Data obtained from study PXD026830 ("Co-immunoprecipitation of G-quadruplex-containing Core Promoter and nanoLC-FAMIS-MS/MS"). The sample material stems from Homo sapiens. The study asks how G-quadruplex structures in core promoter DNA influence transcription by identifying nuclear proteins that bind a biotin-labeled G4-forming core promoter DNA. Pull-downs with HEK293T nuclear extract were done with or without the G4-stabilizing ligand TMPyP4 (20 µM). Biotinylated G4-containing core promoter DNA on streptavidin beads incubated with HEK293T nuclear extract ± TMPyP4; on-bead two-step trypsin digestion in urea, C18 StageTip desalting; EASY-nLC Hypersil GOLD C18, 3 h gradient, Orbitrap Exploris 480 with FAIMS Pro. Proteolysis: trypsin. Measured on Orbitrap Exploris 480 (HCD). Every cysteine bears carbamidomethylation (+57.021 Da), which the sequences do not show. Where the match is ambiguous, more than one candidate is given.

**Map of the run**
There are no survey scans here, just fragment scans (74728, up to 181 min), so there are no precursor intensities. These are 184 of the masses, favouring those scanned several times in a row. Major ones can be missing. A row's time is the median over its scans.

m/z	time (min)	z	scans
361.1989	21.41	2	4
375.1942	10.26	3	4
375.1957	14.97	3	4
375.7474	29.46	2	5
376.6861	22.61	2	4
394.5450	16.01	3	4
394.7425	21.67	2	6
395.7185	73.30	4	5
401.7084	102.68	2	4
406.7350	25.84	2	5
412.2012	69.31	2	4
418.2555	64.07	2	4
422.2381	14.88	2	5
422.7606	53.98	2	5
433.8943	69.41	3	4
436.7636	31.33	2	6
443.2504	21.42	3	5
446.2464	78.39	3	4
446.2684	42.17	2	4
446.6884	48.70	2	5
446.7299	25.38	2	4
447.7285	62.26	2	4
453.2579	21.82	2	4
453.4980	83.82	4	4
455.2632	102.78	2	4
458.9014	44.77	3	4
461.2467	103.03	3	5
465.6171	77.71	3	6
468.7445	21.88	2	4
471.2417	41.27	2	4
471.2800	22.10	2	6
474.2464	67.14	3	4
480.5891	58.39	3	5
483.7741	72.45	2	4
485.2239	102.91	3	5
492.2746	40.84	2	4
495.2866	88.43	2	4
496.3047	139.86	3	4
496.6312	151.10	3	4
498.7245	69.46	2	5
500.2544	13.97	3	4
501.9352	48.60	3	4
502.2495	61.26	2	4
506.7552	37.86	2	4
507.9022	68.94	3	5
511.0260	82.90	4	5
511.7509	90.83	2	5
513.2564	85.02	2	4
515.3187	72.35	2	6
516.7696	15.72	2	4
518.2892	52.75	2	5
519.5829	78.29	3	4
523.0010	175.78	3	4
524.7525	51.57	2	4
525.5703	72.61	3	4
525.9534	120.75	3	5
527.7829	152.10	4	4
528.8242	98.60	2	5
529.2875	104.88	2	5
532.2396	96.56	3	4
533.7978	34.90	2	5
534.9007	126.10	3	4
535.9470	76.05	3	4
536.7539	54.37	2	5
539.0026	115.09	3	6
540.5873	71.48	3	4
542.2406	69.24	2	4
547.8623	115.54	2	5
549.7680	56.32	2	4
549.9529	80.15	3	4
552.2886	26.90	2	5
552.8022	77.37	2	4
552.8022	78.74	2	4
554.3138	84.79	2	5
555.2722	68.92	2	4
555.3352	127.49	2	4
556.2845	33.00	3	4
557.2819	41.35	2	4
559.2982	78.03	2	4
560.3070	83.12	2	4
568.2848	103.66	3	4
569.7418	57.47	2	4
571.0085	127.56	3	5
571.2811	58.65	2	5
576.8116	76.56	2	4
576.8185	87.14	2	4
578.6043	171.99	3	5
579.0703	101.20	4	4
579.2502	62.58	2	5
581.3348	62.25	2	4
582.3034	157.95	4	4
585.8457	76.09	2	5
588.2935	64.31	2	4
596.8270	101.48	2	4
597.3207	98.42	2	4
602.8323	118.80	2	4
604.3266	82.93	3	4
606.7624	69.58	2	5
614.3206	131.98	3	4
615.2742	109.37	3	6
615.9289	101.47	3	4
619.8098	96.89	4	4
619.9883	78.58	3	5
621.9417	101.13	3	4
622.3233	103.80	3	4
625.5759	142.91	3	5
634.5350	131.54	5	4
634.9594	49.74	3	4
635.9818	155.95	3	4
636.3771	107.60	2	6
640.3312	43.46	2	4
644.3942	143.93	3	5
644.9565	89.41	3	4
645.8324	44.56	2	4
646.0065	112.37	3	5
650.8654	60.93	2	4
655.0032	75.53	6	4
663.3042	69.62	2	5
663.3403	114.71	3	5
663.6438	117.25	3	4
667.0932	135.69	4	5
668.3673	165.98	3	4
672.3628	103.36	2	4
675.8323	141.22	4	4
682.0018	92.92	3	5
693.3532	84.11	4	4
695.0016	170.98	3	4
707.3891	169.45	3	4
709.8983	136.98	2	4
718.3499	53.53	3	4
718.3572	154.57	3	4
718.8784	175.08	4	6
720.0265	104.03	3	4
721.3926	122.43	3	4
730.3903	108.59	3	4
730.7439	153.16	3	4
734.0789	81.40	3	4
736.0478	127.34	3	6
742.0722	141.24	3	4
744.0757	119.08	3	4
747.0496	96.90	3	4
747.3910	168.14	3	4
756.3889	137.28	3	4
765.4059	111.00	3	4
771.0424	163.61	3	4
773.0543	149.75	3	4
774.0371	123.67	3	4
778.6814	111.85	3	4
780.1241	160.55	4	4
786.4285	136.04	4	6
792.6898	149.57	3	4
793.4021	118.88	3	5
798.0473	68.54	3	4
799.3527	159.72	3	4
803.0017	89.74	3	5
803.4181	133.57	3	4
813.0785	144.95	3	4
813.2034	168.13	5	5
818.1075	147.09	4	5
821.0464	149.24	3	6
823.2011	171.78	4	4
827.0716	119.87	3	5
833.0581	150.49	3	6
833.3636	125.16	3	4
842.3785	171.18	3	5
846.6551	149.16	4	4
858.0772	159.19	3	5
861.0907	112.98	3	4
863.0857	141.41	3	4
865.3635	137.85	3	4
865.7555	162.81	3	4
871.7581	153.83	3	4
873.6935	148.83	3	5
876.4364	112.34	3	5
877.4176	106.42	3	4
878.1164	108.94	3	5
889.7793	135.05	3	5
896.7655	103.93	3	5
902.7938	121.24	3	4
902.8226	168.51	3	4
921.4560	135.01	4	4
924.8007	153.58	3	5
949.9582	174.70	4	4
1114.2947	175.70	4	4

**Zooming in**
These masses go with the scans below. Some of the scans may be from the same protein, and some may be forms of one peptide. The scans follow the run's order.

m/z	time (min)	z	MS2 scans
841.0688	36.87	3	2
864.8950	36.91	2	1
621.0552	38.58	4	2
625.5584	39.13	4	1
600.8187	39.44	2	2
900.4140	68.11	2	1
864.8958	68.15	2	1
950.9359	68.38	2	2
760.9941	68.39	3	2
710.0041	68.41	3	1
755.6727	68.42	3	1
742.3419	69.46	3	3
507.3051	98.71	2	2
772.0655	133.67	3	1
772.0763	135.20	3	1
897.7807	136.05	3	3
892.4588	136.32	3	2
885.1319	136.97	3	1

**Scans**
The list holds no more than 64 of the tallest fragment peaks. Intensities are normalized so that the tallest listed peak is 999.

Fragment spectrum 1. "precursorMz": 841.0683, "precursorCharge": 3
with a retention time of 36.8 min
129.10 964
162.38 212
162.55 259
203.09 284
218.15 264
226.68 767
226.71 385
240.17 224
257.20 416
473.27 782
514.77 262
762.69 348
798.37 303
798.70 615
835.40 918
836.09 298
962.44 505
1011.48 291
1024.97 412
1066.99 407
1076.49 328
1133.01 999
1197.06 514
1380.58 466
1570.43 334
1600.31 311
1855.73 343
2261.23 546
Putative peptide: KKDQVTAQEIFQDNHEDGPTAK with a sodium ion in place of a proton (+21.982 Da); the site is not settled, probability 40%
Matched peaks: 129.10 b2++; 218.15 y2; 240.17 b2-NH3; 257.20 b2; 473.27 y5; 514.77 b9++; 835.40 prec-NH3+++; 1011.48 y18++; 1024.97 b17++; 1066.99 y19-NH3++; 1133.01 y20++; 1197.06 y21++; 1380.58 y12

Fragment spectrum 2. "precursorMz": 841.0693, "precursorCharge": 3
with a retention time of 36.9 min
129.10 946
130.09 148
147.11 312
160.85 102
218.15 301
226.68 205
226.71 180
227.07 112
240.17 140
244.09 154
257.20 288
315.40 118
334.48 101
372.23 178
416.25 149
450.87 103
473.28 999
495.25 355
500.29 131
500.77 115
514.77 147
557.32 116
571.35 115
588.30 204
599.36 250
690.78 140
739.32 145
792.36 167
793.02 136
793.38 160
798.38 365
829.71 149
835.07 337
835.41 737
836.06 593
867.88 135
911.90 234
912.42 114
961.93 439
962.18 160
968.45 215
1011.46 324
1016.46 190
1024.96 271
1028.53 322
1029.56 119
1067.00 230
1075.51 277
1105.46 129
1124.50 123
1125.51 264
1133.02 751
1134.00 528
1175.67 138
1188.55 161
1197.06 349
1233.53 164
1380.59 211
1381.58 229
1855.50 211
Putative peptide: KKDQVTAQEIFQDNHEDGPTAK with a sodium ion in place of a proton (+21.982 Da) (unlocalised), probability 90%
Matched peaks: 129.10 b2++; 130.09 y1-NH3; 147.11 y1; 218.15 y2; 240.17 b2-NH3; 244.09 int(DQ); 257.20 b2; 372.23 b3; 416.25 y4; 473.28 y5; 500.29 b4; 514.77 b9++; 588.30 y6; 599.36 b5; 690.78 y12++; 798.38 y21+++; 835.07 prec-H2O+++; 835.41 prec-NH3+++; 961.93 y17++; 968.45 y9; 1011.46 y18++; 1016.46 b17-NH3++; 1024.96 b17++; 1028.53 b9; 1067.00 y19-NH3++; 1075.51 y19++; 1105.46 y10; 1124.50 y20-NH3++; 1133.02 y20++; 1188.55 y21-NH3++; 1197.06 y21++; 1233.53 y11; 1380.59 y12; 1381.58 y12 isotope

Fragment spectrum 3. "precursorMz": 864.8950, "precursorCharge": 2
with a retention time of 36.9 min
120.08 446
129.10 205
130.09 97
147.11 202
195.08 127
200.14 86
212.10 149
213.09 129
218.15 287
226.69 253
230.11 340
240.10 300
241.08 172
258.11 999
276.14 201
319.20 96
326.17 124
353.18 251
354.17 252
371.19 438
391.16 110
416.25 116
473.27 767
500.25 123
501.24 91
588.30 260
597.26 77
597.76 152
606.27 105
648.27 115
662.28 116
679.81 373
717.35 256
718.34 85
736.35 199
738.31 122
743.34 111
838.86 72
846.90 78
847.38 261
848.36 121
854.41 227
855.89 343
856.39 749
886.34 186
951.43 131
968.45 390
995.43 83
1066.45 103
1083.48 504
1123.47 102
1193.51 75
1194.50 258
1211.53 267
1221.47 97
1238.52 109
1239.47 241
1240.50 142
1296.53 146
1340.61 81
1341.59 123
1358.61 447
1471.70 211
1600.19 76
Against scan 2, this peptide measures about 792.41 Da lighter. Shared peaks include scan 2's y1, y2, y4, y5, y6 and y9.
Putative peptide: QEIFQDNHEDGPTAK, probability 99%
Matched peaks: 120.08 imm F; 129.10 y1-H2O; 130.09 y1-NH3; 147.11 y1; 200.14 y2-H2O; 218.15 y2; 230.11 a2; 240.10 b2-H2O; 241.08 b2-NH3; 258.11 b2; 276.14 int(FQ); 319.20 y3; 353.18 b3-H2O; 354.17 b3-NH3; 371.19 b3; 391.16 int(FQD); 416.25 y4; 473.27 y5; 500.25 b4-H2O; 501.24 b4-NH3; 588.30 y6; 597.26 y11-H2O++; 597.76 y11-NH3++; 606.27 y11++; 648.27 b11-H2O++; 679.81 y12++; 717.35 y7; 736.35 y13++; 743.34 b6-H2O; 854.41 y8; 855.89 prec-H2O++; 856.39 prec-NH3++; 951.43 y9-NH3; 968.45 y9; 995.43 b8-NH3; 1066.45 y10-NH3; 1083.48 y10; 1193.51 y11-H2O; 1194.50 y11-NH3; 1211.53 y11; 1238.52 b10-H2O; 1296.53 b11-NH3; 1340.61 y12-H2O; 1341.59 y12-NH3; 1358.61 y12; 1471.70 y13

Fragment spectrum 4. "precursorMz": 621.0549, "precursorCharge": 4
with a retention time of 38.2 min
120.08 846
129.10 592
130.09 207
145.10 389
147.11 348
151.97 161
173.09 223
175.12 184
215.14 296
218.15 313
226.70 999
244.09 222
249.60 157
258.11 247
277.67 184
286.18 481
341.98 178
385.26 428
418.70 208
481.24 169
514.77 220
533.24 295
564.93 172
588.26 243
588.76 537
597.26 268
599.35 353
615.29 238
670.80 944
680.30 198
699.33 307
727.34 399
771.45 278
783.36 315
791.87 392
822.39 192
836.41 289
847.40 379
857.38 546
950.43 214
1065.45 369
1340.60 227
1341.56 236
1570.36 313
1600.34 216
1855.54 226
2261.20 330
Putative peptide: KKDQVTAQEIFQDNHEDGPT(-18.01)AK, probability 45%; alternatively KKDQVTAQEIFQDNHED(-18.01)GPTAK, probability 25%; alternatively KKDQVTAQEIFQDNHE(-18.01)DGPTAK, probability 15%
The fragments leave the site open.
Matched peaks, assuming the first: 120.08 imm F; 129.10 b2++; 130.09 y1-NH3; 145.10 int(TA-CO); 147.11 y1; 173.09 int(TA); 218.15 y2; 244.09 int(DQ); 258.11 int(QE); 418.70 y8++; 514.77 b9++; 533.24 y10++; 588.26 y11-H2O++; 588.76 y11-NH3++; 597.26 y11++; 599.35 b5; 670.80 y12++; 699.33 y7; 727.34 y13++; 771.45 b7; 791.87 y14++; 950.43 y9; 1065.45 y10; 1340.60 y12

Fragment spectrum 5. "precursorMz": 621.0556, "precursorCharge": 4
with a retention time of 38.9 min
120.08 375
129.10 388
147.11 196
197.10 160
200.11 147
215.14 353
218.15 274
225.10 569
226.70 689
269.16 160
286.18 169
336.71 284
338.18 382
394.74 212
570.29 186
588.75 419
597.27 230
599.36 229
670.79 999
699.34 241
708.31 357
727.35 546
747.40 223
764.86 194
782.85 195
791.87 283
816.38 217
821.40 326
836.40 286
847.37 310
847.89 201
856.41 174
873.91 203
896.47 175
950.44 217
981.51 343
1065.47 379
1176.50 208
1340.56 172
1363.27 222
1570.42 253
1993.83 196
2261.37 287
Compared with scan 2, the neutral mass is about 39.99 Da lighter. Shared peaks include that scan's b2++, b5, y1 and y2. Shifted by that mass, divided by the ion's charge: scan 2's y10 to 1065.47, y12++ to 670.79.
Putative peptide: KKDQVTAQEIFQDNHEDGPT(-18.01)AK, probability 55%; alternatively KKDQVTAQEIFQDNHED(-18.01)GPTAK, probability 30%
The fragments leave the site open.
Matched peaks, assuming the first: 120.08 imm F; 129.10 b2++; 147.11 y1; 200.11 int(AQ); 218.15 y2; 570.29 y6; 588.75 y11-NH3++; 597.27 y11++; 599.36 b5; 670.79 y12++; 699.34 y7; 727.35 y13++; 782.85 y14-H2O++; 791.87 y14++; 836.40 y8; 847.37 y15-NH3++; 950.44 y9; 1065.47 y10; 1176.50 y11-NH3

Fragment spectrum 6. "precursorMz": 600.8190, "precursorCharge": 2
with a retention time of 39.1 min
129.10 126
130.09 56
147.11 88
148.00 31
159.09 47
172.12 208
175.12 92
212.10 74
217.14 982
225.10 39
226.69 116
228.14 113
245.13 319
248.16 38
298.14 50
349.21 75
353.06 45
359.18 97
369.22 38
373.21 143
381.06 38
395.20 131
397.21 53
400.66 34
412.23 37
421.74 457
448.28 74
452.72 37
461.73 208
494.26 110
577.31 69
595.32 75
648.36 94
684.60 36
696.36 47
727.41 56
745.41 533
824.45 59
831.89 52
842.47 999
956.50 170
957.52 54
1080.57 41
Putative peptide: MLNPPAEVTTK, probability 99%
Matched peaks: 129.10 y1-H2O; 130.09 y1-NH3; 147.11 y1; 212.10 int(NP); 217.14 a2; 228.14 int(LN); 245.13 b2; 248.16 y2; 298.14 int(PAE); 349.21 y3; 359.18 b3; 373.21 y7++; 395.20 int(PPAE); 397.21 int(PAEV); 421.74 y8++; 448.28 y4; 494.26 int(PPAEV); 648.36 y6; 745.41 y7; 824.45 y8-H2O; 842.47 y8; 956.50 y9

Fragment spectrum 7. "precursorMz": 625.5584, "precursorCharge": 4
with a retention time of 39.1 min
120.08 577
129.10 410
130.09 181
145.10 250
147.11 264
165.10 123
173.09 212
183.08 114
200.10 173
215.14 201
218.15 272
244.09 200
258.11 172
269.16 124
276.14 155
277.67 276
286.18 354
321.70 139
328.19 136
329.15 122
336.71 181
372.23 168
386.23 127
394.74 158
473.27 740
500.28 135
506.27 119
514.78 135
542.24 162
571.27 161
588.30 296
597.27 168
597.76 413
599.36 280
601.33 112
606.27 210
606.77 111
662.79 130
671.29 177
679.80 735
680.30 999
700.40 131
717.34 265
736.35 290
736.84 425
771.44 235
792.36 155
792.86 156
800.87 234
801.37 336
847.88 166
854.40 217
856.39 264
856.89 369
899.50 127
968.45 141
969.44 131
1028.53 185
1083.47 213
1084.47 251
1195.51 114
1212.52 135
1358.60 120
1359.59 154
Against scan 2, the neutral mass is about 21.98 Da lighter. The peaks in common include that scan's b5, b9, b9++, y1, y2, y5, y6 and y9. Moved by the same mass, divided by the ion's charge: that scan's y10 to 1083.47, y12 to 1358.60, y12++ to 679.80.
Putative peptide: KKDQVTAQEIFQDNHEDGPTAK, probability 99%
Matched peaks: 120.08 imm F; 129.10 b2++; 130.09 y1-NH3; 145.10 int(TA-CO); 147.11 y1; 173.09 int(TA); 200.10 int(AQ); 218.15 y2; 244.09 int(DQ); 258.11 int(QE); 276.14 int(FQ); 329.15 int(AQE); 372.23 b3; 386.23 b7++; 473.27 y5; 500.28 b4; 506.27 b9-NH3++; 514.78 b9++; 542.24 y10++; 571.27 y6-NH3; 588.30 y6; 597.27 y11-H2O++; 597.76 y11-NH3++; 599.36 b5; 606.27 y11++; 671.29 y12-NH3++; 679.80 y12++; 680.30 y12++ isotope; 700.40 b6; 717.34 y7; 736.35 y13++; 736.84 y13++ isotope; 771.44 b7; 792.36 y14-NH3++; 800.87 y14++; 801.37 y14++ isotope; 854.40 y8; 856.39 y15-NH3++; 856.89 y15-NH3++ isotope; 899.50 b8; 968.45 y9; 1028.53 b9; 1083.47 y10; 1084.47 y10 isotope; 1358.60 y12

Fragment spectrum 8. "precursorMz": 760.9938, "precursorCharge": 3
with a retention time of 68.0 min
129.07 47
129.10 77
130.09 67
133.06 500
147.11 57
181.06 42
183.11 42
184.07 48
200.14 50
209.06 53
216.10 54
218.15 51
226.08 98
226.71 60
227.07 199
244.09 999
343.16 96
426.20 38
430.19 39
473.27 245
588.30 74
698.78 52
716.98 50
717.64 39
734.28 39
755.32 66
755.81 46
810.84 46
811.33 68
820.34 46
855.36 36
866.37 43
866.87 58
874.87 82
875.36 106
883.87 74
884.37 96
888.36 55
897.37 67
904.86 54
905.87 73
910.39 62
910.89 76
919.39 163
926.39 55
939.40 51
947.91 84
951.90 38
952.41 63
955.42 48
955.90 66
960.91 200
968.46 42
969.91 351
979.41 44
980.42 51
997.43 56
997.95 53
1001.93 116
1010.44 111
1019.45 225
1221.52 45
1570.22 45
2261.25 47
Relative to scan 7, this peptide measures about 218.24 Da lighter. Recurring here: scan 7's y1, y2, y5 and y6.
Putative peptide: DQVTAQEIFQDNHEDGPTAK with a calcium ion in place of two protons (+37.947 Da) (unlocalised), probability 90%
Matched peaks: 129.10 y1-H2O; 130.09 y1-NH3; 147.11 y1; 200.14 y2-H2O; 216.10 a2; 218.15 y2; 226.08 b2-H2O; 227.07 b2-NH3; 244.09 b2; 343.16 b3; 426.20 b4-H2O; 430.19 int(TAQE); 473.27 y5; 588.30 y6; 698.78 y12++; 755.32 y13++; 810.84 y14-H2O++; 811.33 y14-NH3++; 874.87 y15-H2O++; 875.36 y15-NH3++; 883.87 y15++; 884.37 y15++ isotope; 904.86 b15++; 910.39 y16-H2O++; 910.89 y16-H2O++ isotope; 919.39 y16++; 960.91 y17-H2O++; 969.91 y17++; 1010.44 y18-H2O++; 1019.45 y18++

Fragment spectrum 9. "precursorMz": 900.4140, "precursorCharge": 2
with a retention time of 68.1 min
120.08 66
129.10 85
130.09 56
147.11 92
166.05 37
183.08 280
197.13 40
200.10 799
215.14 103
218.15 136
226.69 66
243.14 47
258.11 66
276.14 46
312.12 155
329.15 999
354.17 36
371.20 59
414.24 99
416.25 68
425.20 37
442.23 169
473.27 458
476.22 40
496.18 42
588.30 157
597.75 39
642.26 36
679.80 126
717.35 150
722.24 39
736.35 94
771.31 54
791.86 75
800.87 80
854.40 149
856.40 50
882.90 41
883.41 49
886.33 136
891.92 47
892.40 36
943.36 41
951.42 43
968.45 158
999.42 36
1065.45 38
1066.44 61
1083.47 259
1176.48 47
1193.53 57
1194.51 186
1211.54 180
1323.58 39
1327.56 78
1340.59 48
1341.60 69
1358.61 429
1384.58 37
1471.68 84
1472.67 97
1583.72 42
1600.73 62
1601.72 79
Relative to scan 3, this peptide measures about 71.04 Da heavier. Recurring here: scan 3's y6, y8, y9, y11, y12, y12++, y13 and y13++. Moved by the same mass: scan 3's b2 to 329.15 (b3 here), b3 to 442.23 (b4 here).
Putative peptide: AQEIFQDNHEDGPTAK, probability 99%
Matched peaks: 120.08 imm F; 129.10 y1-H2O; 130.09 y1-NH3; 147.11 y1; 183.08 b2-NH3; 200.10 b2; 215.14 int(EI-CO); 218.15 y2; 243.14 int(EI); 258.11 int(QE); 276.14 int(FQ); 312.12 b3-NH3; 329.15 b3; 371.20 int(QEI); 414.24 a4; 416.25 y4; 425.20 b4-NH3; 442.23 b4; 473.27 y5; 476.22 y9-NH3++; 496.18 int(DNHE); 588.30 y6; 679.80 y12++; 736.35 y13++; 791.86 y14-H2O++; 800.87 y14++; 854.40 y8; 951.42 y9-NH3; 968.45 y9; 1193.53 y11-H2O; 1194.51 b10-H2O; 1211.54 y11; 1327.56 b11; 1340.59 y12-H2O; 1341.60 y12-H2O isotope; 1358.61 y12; 1384.58 b12; 1471.68 y13; 1472.67 y13 isotope; 1583.72 y14-NH3; 1600.73 y14

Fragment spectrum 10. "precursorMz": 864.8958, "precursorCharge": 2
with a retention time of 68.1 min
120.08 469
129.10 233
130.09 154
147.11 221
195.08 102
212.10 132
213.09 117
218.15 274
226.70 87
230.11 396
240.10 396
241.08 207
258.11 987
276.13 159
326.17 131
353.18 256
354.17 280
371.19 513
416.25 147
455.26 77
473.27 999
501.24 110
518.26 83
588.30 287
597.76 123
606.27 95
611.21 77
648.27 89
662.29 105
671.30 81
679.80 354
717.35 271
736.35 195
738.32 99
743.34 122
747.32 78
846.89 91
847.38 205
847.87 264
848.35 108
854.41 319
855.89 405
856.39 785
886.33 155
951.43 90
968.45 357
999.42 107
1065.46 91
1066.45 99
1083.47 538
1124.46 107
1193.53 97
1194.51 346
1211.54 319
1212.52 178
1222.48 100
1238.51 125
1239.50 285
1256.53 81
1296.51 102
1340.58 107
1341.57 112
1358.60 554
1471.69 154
Same precursor as scan 3, but 31 min later. Shared peaks include scan 3's y9, y10, y11, y11++, y12, y12++, y13 and y13++.
Putative peptide: QEIFQDNHEDGPTAK, probability 99%
Matched peaks: 120.08 imm F; 129.10 y1-H2O; 130.09 y1-NH3; 147.11 y1; 218.15 y2; 230.11 a2; 240.10 b2-H2O; 241.08 b2-NH3; 258.11 b2; 276.13 int(FQ); 353.18 b3-H2O; 354.17 b3-NH3; 371.19 b3; 416.25 y4; 455.26 y5-H2O; 473.27 y5; 501.24 b4-NH3; 518.26 b4; 588.30 y6; 597.76 y11-NH3++; 606.27 y11++; 648.27 b11-H2O++; 679.80 y12++; 717.35 y7; 736.35 y13++; 743.34 b6-H2O; 747.32 b13-H2O++; 854.41 y8; 855.89 prec-H2O++; 856.39 prec-NH3++; 968.45 y9; 1065.46 y10-H2O; 1066.45 y10-NH3; 1083.47 y10; 1124.46 b9-NH3; 1193.53 y11-H2O; 1194.51 y11-NH3; 1211.54 y11; 1238.51 b10-H2O; 1239.50 b10-NH3; 1256.53 b10; 1296.51 b11-NH3; 1340.58 y12-H2O; 1341.57 y12-NH3; 1358.60 y12; 1471.69 y13

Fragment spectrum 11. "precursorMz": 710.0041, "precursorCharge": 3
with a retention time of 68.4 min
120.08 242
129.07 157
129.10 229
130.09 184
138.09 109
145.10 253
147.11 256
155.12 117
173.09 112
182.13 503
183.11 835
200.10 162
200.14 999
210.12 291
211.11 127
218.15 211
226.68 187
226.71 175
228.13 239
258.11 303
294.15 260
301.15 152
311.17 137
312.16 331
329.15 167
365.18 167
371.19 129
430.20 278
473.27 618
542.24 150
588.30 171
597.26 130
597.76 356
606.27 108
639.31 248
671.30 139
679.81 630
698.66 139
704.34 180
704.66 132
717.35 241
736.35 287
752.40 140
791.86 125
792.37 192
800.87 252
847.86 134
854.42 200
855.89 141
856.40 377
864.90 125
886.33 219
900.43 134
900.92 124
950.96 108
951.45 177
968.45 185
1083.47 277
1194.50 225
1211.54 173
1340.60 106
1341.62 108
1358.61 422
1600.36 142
Against scan 9, the neutral mass is about 328.18 Da heavier. The peaks in common include that scan's y6, y8, y9, y11, y12, y12++, y13++ and y14++.
Putative peptide: QVTAQEIFQDNHEDGPTAK, probability 99%
Matched peaks: 120.08 imm F; 129.10 y1-H2O; 130.09 y1-NH3; 145.10 int(TA-CO); 147.11 y1; 173.09 int(TA); 200.10 int(AQ); 200.14 a2; 210.12 b2-H2O; 211.11 b2-NH3; 218.15 y2; 228.13 b2; 258.11 int(QE); 301.15 int(TAQ); 311.17 b3-H2O; 312.16 b3-NH3; 329.15 int(AQE); 371.19 int(QEI); 430.20 int(TAQE); 473.27 y5; 542.24 y10++; 588.30 y6; 597.26 y11-H2O++; 597.76 y11-NH3++; 606.27 y11++; 639.31 b6-H2O; 671.30 y12-NH3++; 679.81 y12++; 704.34 prec-NH3+++; 717.35 y7; 736.35 y13++; 752.40 b7-H2O; 791.86 y14-H2O++; 792.37 y14-NH3++; 800.87 y14++; 854.42 y8; 855.89 y15-H2O++; 856.40 y15-NH3++; 864.90 y15++; 900.43 y16++; 950.96 y17++; 968.45 y9; 1083.47 y10; 1194.50 y11-NH3; 1211.54 y11; 1340.60 y12-H2O; 1358.61 y12

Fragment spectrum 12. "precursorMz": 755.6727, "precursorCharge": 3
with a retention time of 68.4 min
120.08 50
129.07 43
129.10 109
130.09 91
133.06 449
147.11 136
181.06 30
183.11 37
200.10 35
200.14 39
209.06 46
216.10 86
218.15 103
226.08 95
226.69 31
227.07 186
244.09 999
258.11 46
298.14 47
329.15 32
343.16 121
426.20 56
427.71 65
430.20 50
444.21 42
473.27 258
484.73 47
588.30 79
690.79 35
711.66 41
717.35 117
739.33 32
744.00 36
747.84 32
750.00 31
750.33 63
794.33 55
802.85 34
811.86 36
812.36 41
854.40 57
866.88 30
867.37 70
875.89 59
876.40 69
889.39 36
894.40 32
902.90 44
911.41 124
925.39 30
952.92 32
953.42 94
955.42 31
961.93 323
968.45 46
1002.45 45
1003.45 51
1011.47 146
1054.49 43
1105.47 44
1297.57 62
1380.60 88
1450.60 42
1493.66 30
Relative to scan 2, this peptide measures about 256.19 Da lighter. Shared peaks include that scan's y5, y6, y9, y10, y12, y12++, y17++ and y18++. Moved by the same mass: that scan's b4 to 244.09 (b2 here), b5 to 343.16 (b3 here).
Putative peptide: DQVTAQEIFQDNHEDGPTAK and a sodium ion in place of a proton (+21.982 Da), position not fixed by the fragments, probability 90%
Matched peaks: 120.08 imm F; 129.10 y1-H2O; 130.09 y1-NH3; 147.11 y1; 200.10 int(AQ); 200.14 y2-H2O; 216.10 a2; 218.15 y2; 226.08 b2-H2O; 227.07 b2-NH3; 244.09 b2; 258.11 int(QE); 329.15 int(AQE); 343.16 b3; 426.20 b4-H2O; 427.71 y8++; 430.20 int(TAQE); 444.21 b4; 473.27 y5; 484.73 y9++; 588.30 y6; 690.79 y12++; 717.35 y7; 750.00 prec-NH3+++; 750.33 prec-NH3+++ isotope; 802.85 y14-H2O++; 811.86 y14++; 812.36 y14++ isotope; 854.40 y8; 867.37 y15-NH3++; 875.89 y15++; 876.40 y15++ isotope; 902.90 y16-NH3++; 911.41 y16++; 925.39 b16++; 952.92 y17-H2O++; 953.42 y17-NH3++; 961.93 y17++; 968.45 y9; 1011.47 y18++; 1105.47 y10; 1297.57 b11; 1380.60 y12; 1493.66 y13

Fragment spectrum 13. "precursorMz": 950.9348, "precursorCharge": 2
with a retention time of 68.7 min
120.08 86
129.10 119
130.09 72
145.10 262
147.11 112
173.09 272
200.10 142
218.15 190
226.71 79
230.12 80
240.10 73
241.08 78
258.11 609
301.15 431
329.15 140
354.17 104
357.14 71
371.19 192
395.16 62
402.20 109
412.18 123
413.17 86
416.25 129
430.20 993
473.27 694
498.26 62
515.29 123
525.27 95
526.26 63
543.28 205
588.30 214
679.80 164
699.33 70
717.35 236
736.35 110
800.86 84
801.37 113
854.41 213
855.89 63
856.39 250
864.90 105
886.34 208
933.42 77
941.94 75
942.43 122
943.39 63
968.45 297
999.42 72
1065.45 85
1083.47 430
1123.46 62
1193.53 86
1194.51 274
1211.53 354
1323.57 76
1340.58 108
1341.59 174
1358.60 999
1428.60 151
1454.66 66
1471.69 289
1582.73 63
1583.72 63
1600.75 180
Against scan 9, this peptide measures about 101.04 Da heavier. Recurring here: that scan's y8, y9, y11, y12, y12++, y13, y13++ and y14++. Moved by the same mass: scan 9's b2 to 301.15 (b3 here), b3 to 430.20 (b4 here), b4 to 543.28 (b5 here), b11 to 1428.60 (b12 here).
Putative peptide: TAQEIFQDNHEDGPTAK, probability 99%
Matched peaks: 120.08 imm F; 129.10 y1-H2O; 130.09 y1-NH3; 145.10 a2; 147.11 y1; 173.09 b2; 200.10 int(AQ); 218.15 y2; 230.12 int(QE-CO); 240.10 int(QE-H2O); 258.11 int(QE); 301.15 b3; 329.15 int(AQE); 371.19 int(QEI); 402.20 a4; 412.18 b4-H2O; 413.17 b4-NH3; 416.25 y4; 430.20 b4; 473.27 y5; 515.29 a5; 525.27 b5-H2O; 543.28 b5; 588.30 y6; 679.80 y12++; 699.33 y7-H2O; 717.35 y7; 736.35 y13++; 800.86 y14++; 801.37 b7-NH3; 854.41 y8; 855.89 y15-H2O++; 856.39 y15-NH3++; 864.90 y15++; 933.42 b8; 941.94 prec-H2O++; 942.43 prec-NH3++; 968.45 y9; 1065.45 y10-H2O; 1083.47 y10; 1193.53 y11-H2O; 1194.51 y11-NH3; 1211.53 y11; 1340.58 y12-H2O; 1341.59 y12-NH3; 1358.60 y12; 1428.60 b12; 1454.66 y13-NH3; 1471.69 y13; 1582.73 y14-H2O; 1583.72 y14-NH3

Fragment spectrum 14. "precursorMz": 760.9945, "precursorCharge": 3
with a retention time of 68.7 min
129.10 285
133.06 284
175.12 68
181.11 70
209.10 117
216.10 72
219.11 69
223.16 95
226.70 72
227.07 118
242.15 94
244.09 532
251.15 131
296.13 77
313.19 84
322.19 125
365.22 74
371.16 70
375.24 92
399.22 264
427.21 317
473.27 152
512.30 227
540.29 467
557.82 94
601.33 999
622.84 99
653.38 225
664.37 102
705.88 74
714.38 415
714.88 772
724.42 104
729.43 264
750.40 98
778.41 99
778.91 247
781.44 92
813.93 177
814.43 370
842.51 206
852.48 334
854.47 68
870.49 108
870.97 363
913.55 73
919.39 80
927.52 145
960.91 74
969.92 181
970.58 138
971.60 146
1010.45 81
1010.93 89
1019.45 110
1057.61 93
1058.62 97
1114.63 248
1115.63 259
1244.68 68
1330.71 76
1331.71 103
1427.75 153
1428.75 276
Putative peptide: DQVTAQEIFQDNHEDGPTAK, carrying a calcium ion in place of two protons (+37.947 Da) at an undetermined site, probability 40%
Matched peaks: 129.10 y1-H2O; 216.10 a2; 227.07 b2-NH3; 244.09 b2; 473.27 y5; 919.39 y16++; 960.91 y17-H2O++; 969.92 y17++; 1010.45 y18-H2O++; 1010.93 y18-NH3++; 1019.45 y18++

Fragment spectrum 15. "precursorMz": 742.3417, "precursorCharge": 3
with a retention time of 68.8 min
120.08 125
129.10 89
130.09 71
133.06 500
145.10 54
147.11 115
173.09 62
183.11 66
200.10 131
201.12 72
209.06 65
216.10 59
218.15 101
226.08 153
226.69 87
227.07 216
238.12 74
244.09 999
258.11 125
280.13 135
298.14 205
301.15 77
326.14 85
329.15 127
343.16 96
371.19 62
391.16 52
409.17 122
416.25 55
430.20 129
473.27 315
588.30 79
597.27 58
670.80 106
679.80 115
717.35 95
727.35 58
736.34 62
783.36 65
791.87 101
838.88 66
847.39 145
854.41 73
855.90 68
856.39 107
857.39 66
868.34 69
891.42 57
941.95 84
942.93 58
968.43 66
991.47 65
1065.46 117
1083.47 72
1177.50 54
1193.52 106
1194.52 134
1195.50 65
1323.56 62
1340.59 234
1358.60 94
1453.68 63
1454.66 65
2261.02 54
Putative peptide: no peptide assigned

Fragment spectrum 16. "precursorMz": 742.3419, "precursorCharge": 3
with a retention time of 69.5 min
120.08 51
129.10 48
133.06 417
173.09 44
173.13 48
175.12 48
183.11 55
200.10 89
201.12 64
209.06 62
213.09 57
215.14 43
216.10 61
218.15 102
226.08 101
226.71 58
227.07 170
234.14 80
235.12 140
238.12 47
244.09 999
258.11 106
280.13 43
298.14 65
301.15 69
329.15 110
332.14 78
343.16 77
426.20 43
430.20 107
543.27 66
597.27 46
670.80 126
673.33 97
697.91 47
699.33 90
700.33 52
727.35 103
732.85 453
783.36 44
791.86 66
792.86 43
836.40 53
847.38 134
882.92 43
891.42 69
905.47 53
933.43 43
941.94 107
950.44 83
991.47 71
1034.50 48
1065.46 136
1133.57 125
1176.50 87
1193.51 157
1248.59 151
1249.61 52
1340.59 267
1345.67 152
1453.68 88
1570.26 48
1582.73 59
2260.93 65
Putative peptide: DQVTAQEIFQDNHEDGPT(-18.01)AK, probability 40%; alternatively DQVTAQEIFQDNHED(-18.01)GPTAK, probability 30%; alternatively DQVTAQEIFQDNHE(-18.01)DGPTAK, probability 20%
The fragments leave the site open.
Matched peaks, assuming the first: 120.08 imm F; 129.10 y1-H2O; 173.09 int(TA); 200.10 int(AQ); 201.12 y2-NH3; 216.10 a2; 218.15 y2; 226.08 b2-H2O; 227.07 b2-NH3; 238.12 int(GPT(-18.01)); 244.09 b2; 258.11 int(QE); 301.15 int(TAQ); 329.15 int(AQE); 343.16 b3; 426.20 b4-H2O; 430.20 int(TAQE); 597.27 y11++; 670.80 y12++; 699.33 y7; 727.35 y13++; 783.36 y14-NH3++; 791.86 y14++; 836.40 y8; 847.38 y15-NH3++; 891.42 y16++; 933.43 y17-NH3++; 941.94 y17++; 950.44 y9; 991.47 y18++; 1065.46 y10; 1176.50 y11-NH3; 1193.51 y11; 1340.59 y12; 1453.68 y13; 1582.73 y14

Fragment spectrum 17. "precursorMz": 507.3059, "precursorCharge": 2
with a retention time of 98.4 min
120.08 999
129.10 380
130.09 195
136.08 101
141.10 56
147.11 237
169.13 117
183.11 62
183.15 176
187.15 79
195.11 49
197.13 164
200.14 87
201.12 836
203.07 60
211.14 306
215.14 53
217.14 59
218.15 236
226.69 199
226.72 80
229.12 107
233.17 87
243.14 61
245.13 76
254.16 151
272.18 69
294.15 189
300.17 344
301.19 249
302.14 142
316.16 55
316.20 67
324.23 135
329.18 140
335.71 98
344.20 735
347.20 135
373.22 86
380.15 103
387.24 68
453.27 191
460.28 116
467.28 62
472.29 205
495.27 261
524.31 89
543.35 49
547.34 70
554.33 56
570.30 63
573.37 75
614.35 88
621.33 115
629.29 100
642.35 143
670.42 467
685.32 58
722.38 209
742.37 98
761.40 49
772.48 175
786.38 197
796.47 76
Putative peptide: T(-18.01)LFPLIEAK, probability 85%
Matched peaks: 120.08 imm F; 129.10 y1-H2O; 130.09 y1-NH3; 147.11 y1; 169.13 a2; 183.15 int(PL-CO); 197.13 b2; 200.14 y2-H2O; 201.12 y2-NH3; 211.14 int(PL); 215.14 int(IE-CO); 217.14 int(FP-CO); 218.15 y2; 243.14 int(IE); 245.13 int(FP); 316.20 a3; 324.23 int(PLI); 329.18 y3-H2O; 335.71 y6++; 344.20 b3; 347.20 y3; 453.27 int(PLIE); 460.28 y4; 524.31 int(PLIEA); 554.33 b5; 573.37 y5; 670.42 y6; 796.47 b7

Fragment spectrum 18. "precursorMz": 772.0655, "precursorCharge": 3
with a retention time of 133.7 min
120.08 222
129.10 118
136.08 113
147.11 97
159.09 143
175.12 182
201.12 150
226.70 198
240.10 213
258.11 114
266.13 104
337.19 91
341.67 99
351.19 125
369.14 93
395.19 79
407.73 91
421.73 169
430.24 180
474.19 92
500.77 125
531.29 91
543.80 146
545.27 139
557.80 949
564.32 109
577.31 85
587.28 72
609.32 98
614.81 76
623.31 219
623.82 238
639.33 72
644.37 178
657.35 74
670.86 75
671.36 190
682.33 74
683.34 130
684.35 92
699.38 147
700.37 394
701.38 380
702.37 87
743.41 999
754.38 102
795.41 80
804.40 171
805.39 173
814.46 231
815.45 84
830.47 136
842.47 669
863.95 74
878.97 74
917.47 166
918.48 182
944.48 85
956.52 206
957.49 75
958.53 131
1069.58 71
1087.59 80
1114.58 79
Against scan 6, this peptide measures about 1113.55 Da heavier. Shared peaks include scan 6's y1, y8, y8++ and y9.
Putative peptide: PPIQQHIWNMLNPPAEVTTK, probability 90%
Matched peaks: 129.10 y1-H2O; 147.11 y1; 159.09 imm W; 351.19 b6++; 395.19 int(PPAE); 407.73 b7++; 421.73 y8++; 500.77 b8++; 557.80 b9++; 564.32 b5; 577.31 y5; 614.81 b10-NH3++; 623.31 b10++; 670.86 b11-H2O++; 684.35 b6-NH3; 701.38 b6; 814.46 b7; 842.47 y8; 956.52 y9; 1069.58 y10; 1114.58 b9

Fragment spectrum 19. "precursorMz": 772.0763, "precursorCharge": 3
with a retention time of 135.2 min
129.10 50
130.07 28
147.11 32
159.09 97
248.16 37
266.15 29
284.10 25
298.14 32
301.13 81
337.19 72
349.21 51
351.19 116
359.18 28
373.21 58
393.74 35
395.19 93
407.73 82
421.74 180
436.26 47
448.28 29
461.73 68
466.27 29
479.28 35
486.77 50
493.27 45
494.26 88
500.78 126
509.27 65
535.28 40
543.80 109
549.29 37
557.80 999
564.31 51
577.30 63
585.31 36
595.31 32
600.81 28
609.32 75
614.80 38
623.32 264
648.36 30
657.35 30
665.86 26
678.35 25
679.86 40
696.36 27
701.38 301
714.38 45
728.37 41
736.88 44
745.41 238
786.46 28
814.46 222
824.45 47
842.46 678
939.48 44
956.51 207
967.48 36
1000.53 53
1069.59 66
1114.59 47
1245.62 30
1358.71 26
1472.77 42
The same precursor as scan 18, but 2 min later. Recurring here: that scan's b9, b9++, b10++, y1, y8, y8++, y9 and y10.
Putative peptide: PPIQQHIWNMLNPPAEVTTK, probability 90%
Matched peaks: 129.10 y1-H2O; 147.11 y1; 159.09 imm W; 248.16 y2; 266.15 int(PPA); 298.14 int(PAE); 301.13 int(WN); 349.21 y3; 351.19 b6++; 359.18 int(NML); 373.21 y7++; 395.19 int(PPAE); 407.73 b7++; 421.74 y8++; 436.26 b4; 448.28 y4; 494.26 int(PPAEV); 500.78 b8++; 549.29 b9-NH3++; 557.80 b9++; 564.31 b5; 595.31 int(PPAEVT); 614.80 b10-NH3++; 623.32 b10++; 648.36 y6; 679.86 b11++; 701.38 b6; 728.37 b12-NH3++; 736.88 b12++; 745.41 y7; 814.46 b7; 824.45 y8-H2O; 842.46 y8; 939.48 y9-NH3; 956.51 y9; 1000.53 b8; 1069.59 y10; 1114.59 b9; 1245.62 b10; 1358.71 b11; 1472.77 b12

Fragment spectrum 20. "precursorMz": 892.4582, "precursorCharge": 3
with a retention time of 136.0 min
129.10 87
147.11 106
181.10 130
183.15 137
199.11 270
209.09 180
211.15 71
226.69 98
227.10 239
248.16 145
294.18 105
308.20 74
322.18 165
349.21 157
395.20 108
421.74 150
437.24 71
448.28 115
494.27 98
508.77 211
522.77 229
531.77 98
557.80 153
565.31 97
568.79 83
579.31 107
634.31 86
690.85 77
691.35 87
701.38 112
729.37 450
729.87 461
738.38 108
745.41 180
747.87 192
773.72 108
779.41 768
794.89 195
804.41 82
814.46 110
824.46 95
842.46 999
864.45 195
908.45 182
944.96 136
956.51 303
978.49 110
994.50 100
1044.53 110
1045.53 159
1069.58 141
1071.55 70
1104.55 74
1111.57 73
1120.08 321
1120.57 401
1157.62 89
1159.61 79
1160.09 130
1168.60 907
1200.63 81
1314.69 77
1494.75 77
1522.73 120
Putative peptide: unknown

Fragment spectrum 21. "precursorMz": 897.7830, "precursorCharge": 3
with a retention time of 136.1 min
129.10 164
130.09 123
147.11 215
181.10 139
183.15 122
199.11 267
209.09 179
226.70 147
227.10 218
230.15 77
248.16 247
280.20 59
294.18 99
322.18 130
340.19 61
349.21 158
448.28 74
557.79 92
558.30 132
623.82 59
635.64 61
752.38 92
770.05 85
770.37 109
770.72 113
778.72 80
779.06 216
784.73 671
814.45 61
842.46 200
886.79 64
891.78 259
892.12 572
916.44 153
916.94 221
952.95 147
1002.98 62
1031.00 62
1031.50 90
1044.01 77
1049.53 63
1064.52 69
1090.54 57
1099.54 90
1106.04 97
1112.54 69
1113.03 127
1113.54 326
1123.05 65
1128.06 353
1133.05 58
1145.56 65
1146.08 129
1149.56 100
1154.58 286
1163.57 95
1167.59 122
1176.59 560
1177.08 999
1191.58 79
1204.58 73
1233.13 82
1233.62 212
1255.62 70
Putative peptide: not identified

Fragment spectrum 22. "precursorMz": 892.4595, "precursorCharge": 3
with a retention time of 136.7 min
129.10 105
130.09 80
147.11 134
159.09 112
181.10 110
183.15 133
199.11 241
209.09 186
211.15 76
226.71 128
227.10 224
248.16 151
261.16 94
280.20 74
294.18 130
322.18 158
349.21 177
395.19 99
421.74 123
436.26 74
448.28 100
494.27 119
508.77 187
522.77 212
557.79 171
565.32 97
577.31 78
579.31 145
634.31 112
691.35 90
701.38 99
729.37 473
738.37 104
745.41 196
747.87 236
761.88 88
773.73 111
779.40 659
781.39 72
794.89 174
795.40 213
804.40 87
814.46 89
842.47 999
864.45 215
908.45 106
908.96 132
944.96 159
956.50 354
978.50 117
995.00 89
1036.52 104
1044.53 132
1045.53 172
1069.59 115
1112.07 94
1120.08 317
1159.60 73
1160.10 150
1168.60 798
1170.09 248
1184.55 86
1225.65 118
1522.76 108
Putative peptide: not identified

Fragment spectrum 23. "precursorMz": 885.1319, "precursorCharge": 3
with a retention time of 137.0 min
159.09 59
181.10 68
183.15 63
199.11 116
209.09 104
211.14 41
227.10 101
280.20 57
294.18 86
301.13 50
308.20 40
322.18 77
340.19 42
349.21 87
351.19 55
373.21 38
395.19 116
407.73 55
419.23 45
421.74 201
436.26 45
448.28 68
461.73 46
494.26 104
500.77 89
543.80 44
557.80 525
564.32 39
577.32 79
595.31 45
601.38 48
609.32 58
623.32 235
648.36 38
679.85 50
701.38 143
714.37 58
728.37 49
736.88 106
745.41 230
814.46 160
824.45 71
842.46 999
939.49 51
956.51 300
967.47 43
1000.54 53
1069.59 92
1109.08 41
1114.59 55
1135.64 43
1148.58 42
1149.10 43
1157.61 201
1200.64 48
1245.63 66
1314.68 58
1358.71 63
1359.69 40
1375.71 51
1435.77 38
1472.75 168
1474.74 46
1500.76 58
Relative to scan 19, the neutral mass is about 339.17 Da heavier. The peaks in common include that scan's y4, y6, y7, y7++, y8, y8++, y9 and y10.
Putative peptide: EPLPPIQQHIWNMLNPPAEVTTK, probability 99%
Matched peaks: 159.09 imm W; 183.15 int(PL-CO); 199.11 a2; 209.09 b2-H2O; 211.14 int(PL); 227.10 b2; 301.13 int(WN); 308.20 int(PLP); 322.18 b3-H2O; 340.19 b3; 349.21 y3; 373.21 y7++; 395.19 int(PPAE); 419.23 b4-H2O; 421.74 y8++; 436.26 int(PPIQ); 448.28 y4; 494.26 int(PPAEV); 564.32 int(PPIQQ); 577.32 y5; 595.31 int(PPAEVT); 648.36 y6; 701.38 int(PPIQQH); 745.41 y7; 824.45 y8-H2O; 842.46 y8; 939.49 y9-NH3; 956.51 y9; 1069.59 y10; 1109.08 y19++; 1149.10 y20-NH3++; 1157.61 y20++; 1200.64 y11; 1245.63 b22-NH3++; 1314.68 y12; 1500.76 y13

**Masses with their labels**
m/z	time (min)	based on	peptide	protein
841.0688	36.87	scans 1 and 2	KKDQVTAQEIFQDNHEDGPTAK and a sodium ion in place of a proton (+21.982 Da), position not fixed by the fragments	XRCC5
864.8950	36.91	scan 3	QEIFQDNHEDGPTAK	XRCC5
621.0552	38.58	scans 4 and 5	KKDQVTAQEIFQDNHEDGPT(-18.01)AK (site uncertain)	XRCC5
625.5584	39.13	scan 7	KKDQVTAQEIFQDNHEDGPTAK	XRCC5
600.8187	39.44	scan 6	MLNPPAEVTTK	XRCC5
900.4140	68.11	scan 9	AQEIFQDNHEDGPTAK	XRCC5
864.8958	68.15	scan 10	QEIFQDNHEDGPTAK	XRCC5
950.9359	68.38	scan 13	TAQEIFQDNHEDGPTAK	XRCC5
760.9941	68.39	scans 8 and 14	DQVTAQEIFQDNHEDGPTAK with a calcium ion in place of two protons (+37.947 Da) (unlocalised)	XRCC5
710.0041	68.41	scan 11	QVTAQEIFQDNHEDGPTAK	XRCC5
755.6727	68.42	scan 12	DQVTAQEIFQDNHEDGPTAK and a sodium ion in place of a proton (+21.982 Da), position not fixed by the fragments	XRCC5
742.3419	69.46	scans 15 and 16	DQVTAQEIFQDNHEDGPT(-18.01)AK (site uncertain)	XRCC5
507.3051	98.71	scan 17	T(-18.01)LFPLIEAK	XRCC5
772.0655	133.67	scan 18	PPIQQHIWNMLNPPAEVTTK	XRCC5
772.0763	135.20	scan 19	PPIQQHIWNMLNPPAEVTTK	XRCC5
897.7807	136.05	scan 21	unlabelled	-
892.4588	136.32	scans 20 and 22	unlabelled	-
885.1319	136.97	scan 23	EPLPPIQQHIWNMLNPPAEVTTK	XRCC5

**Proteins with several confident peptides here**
- Scans 2, 3, 4, 5, 6, 7, 8, 9, 10, 11, 12, 13, 16, 17, 18, 19 and 23: 10 peptides of X-ray repair cross-complementing protein 5 (XRCC5, P13010). These scans cover residues 503-525 and 535-565 of its 732 residues. Scans 1 and 14 may belong here too.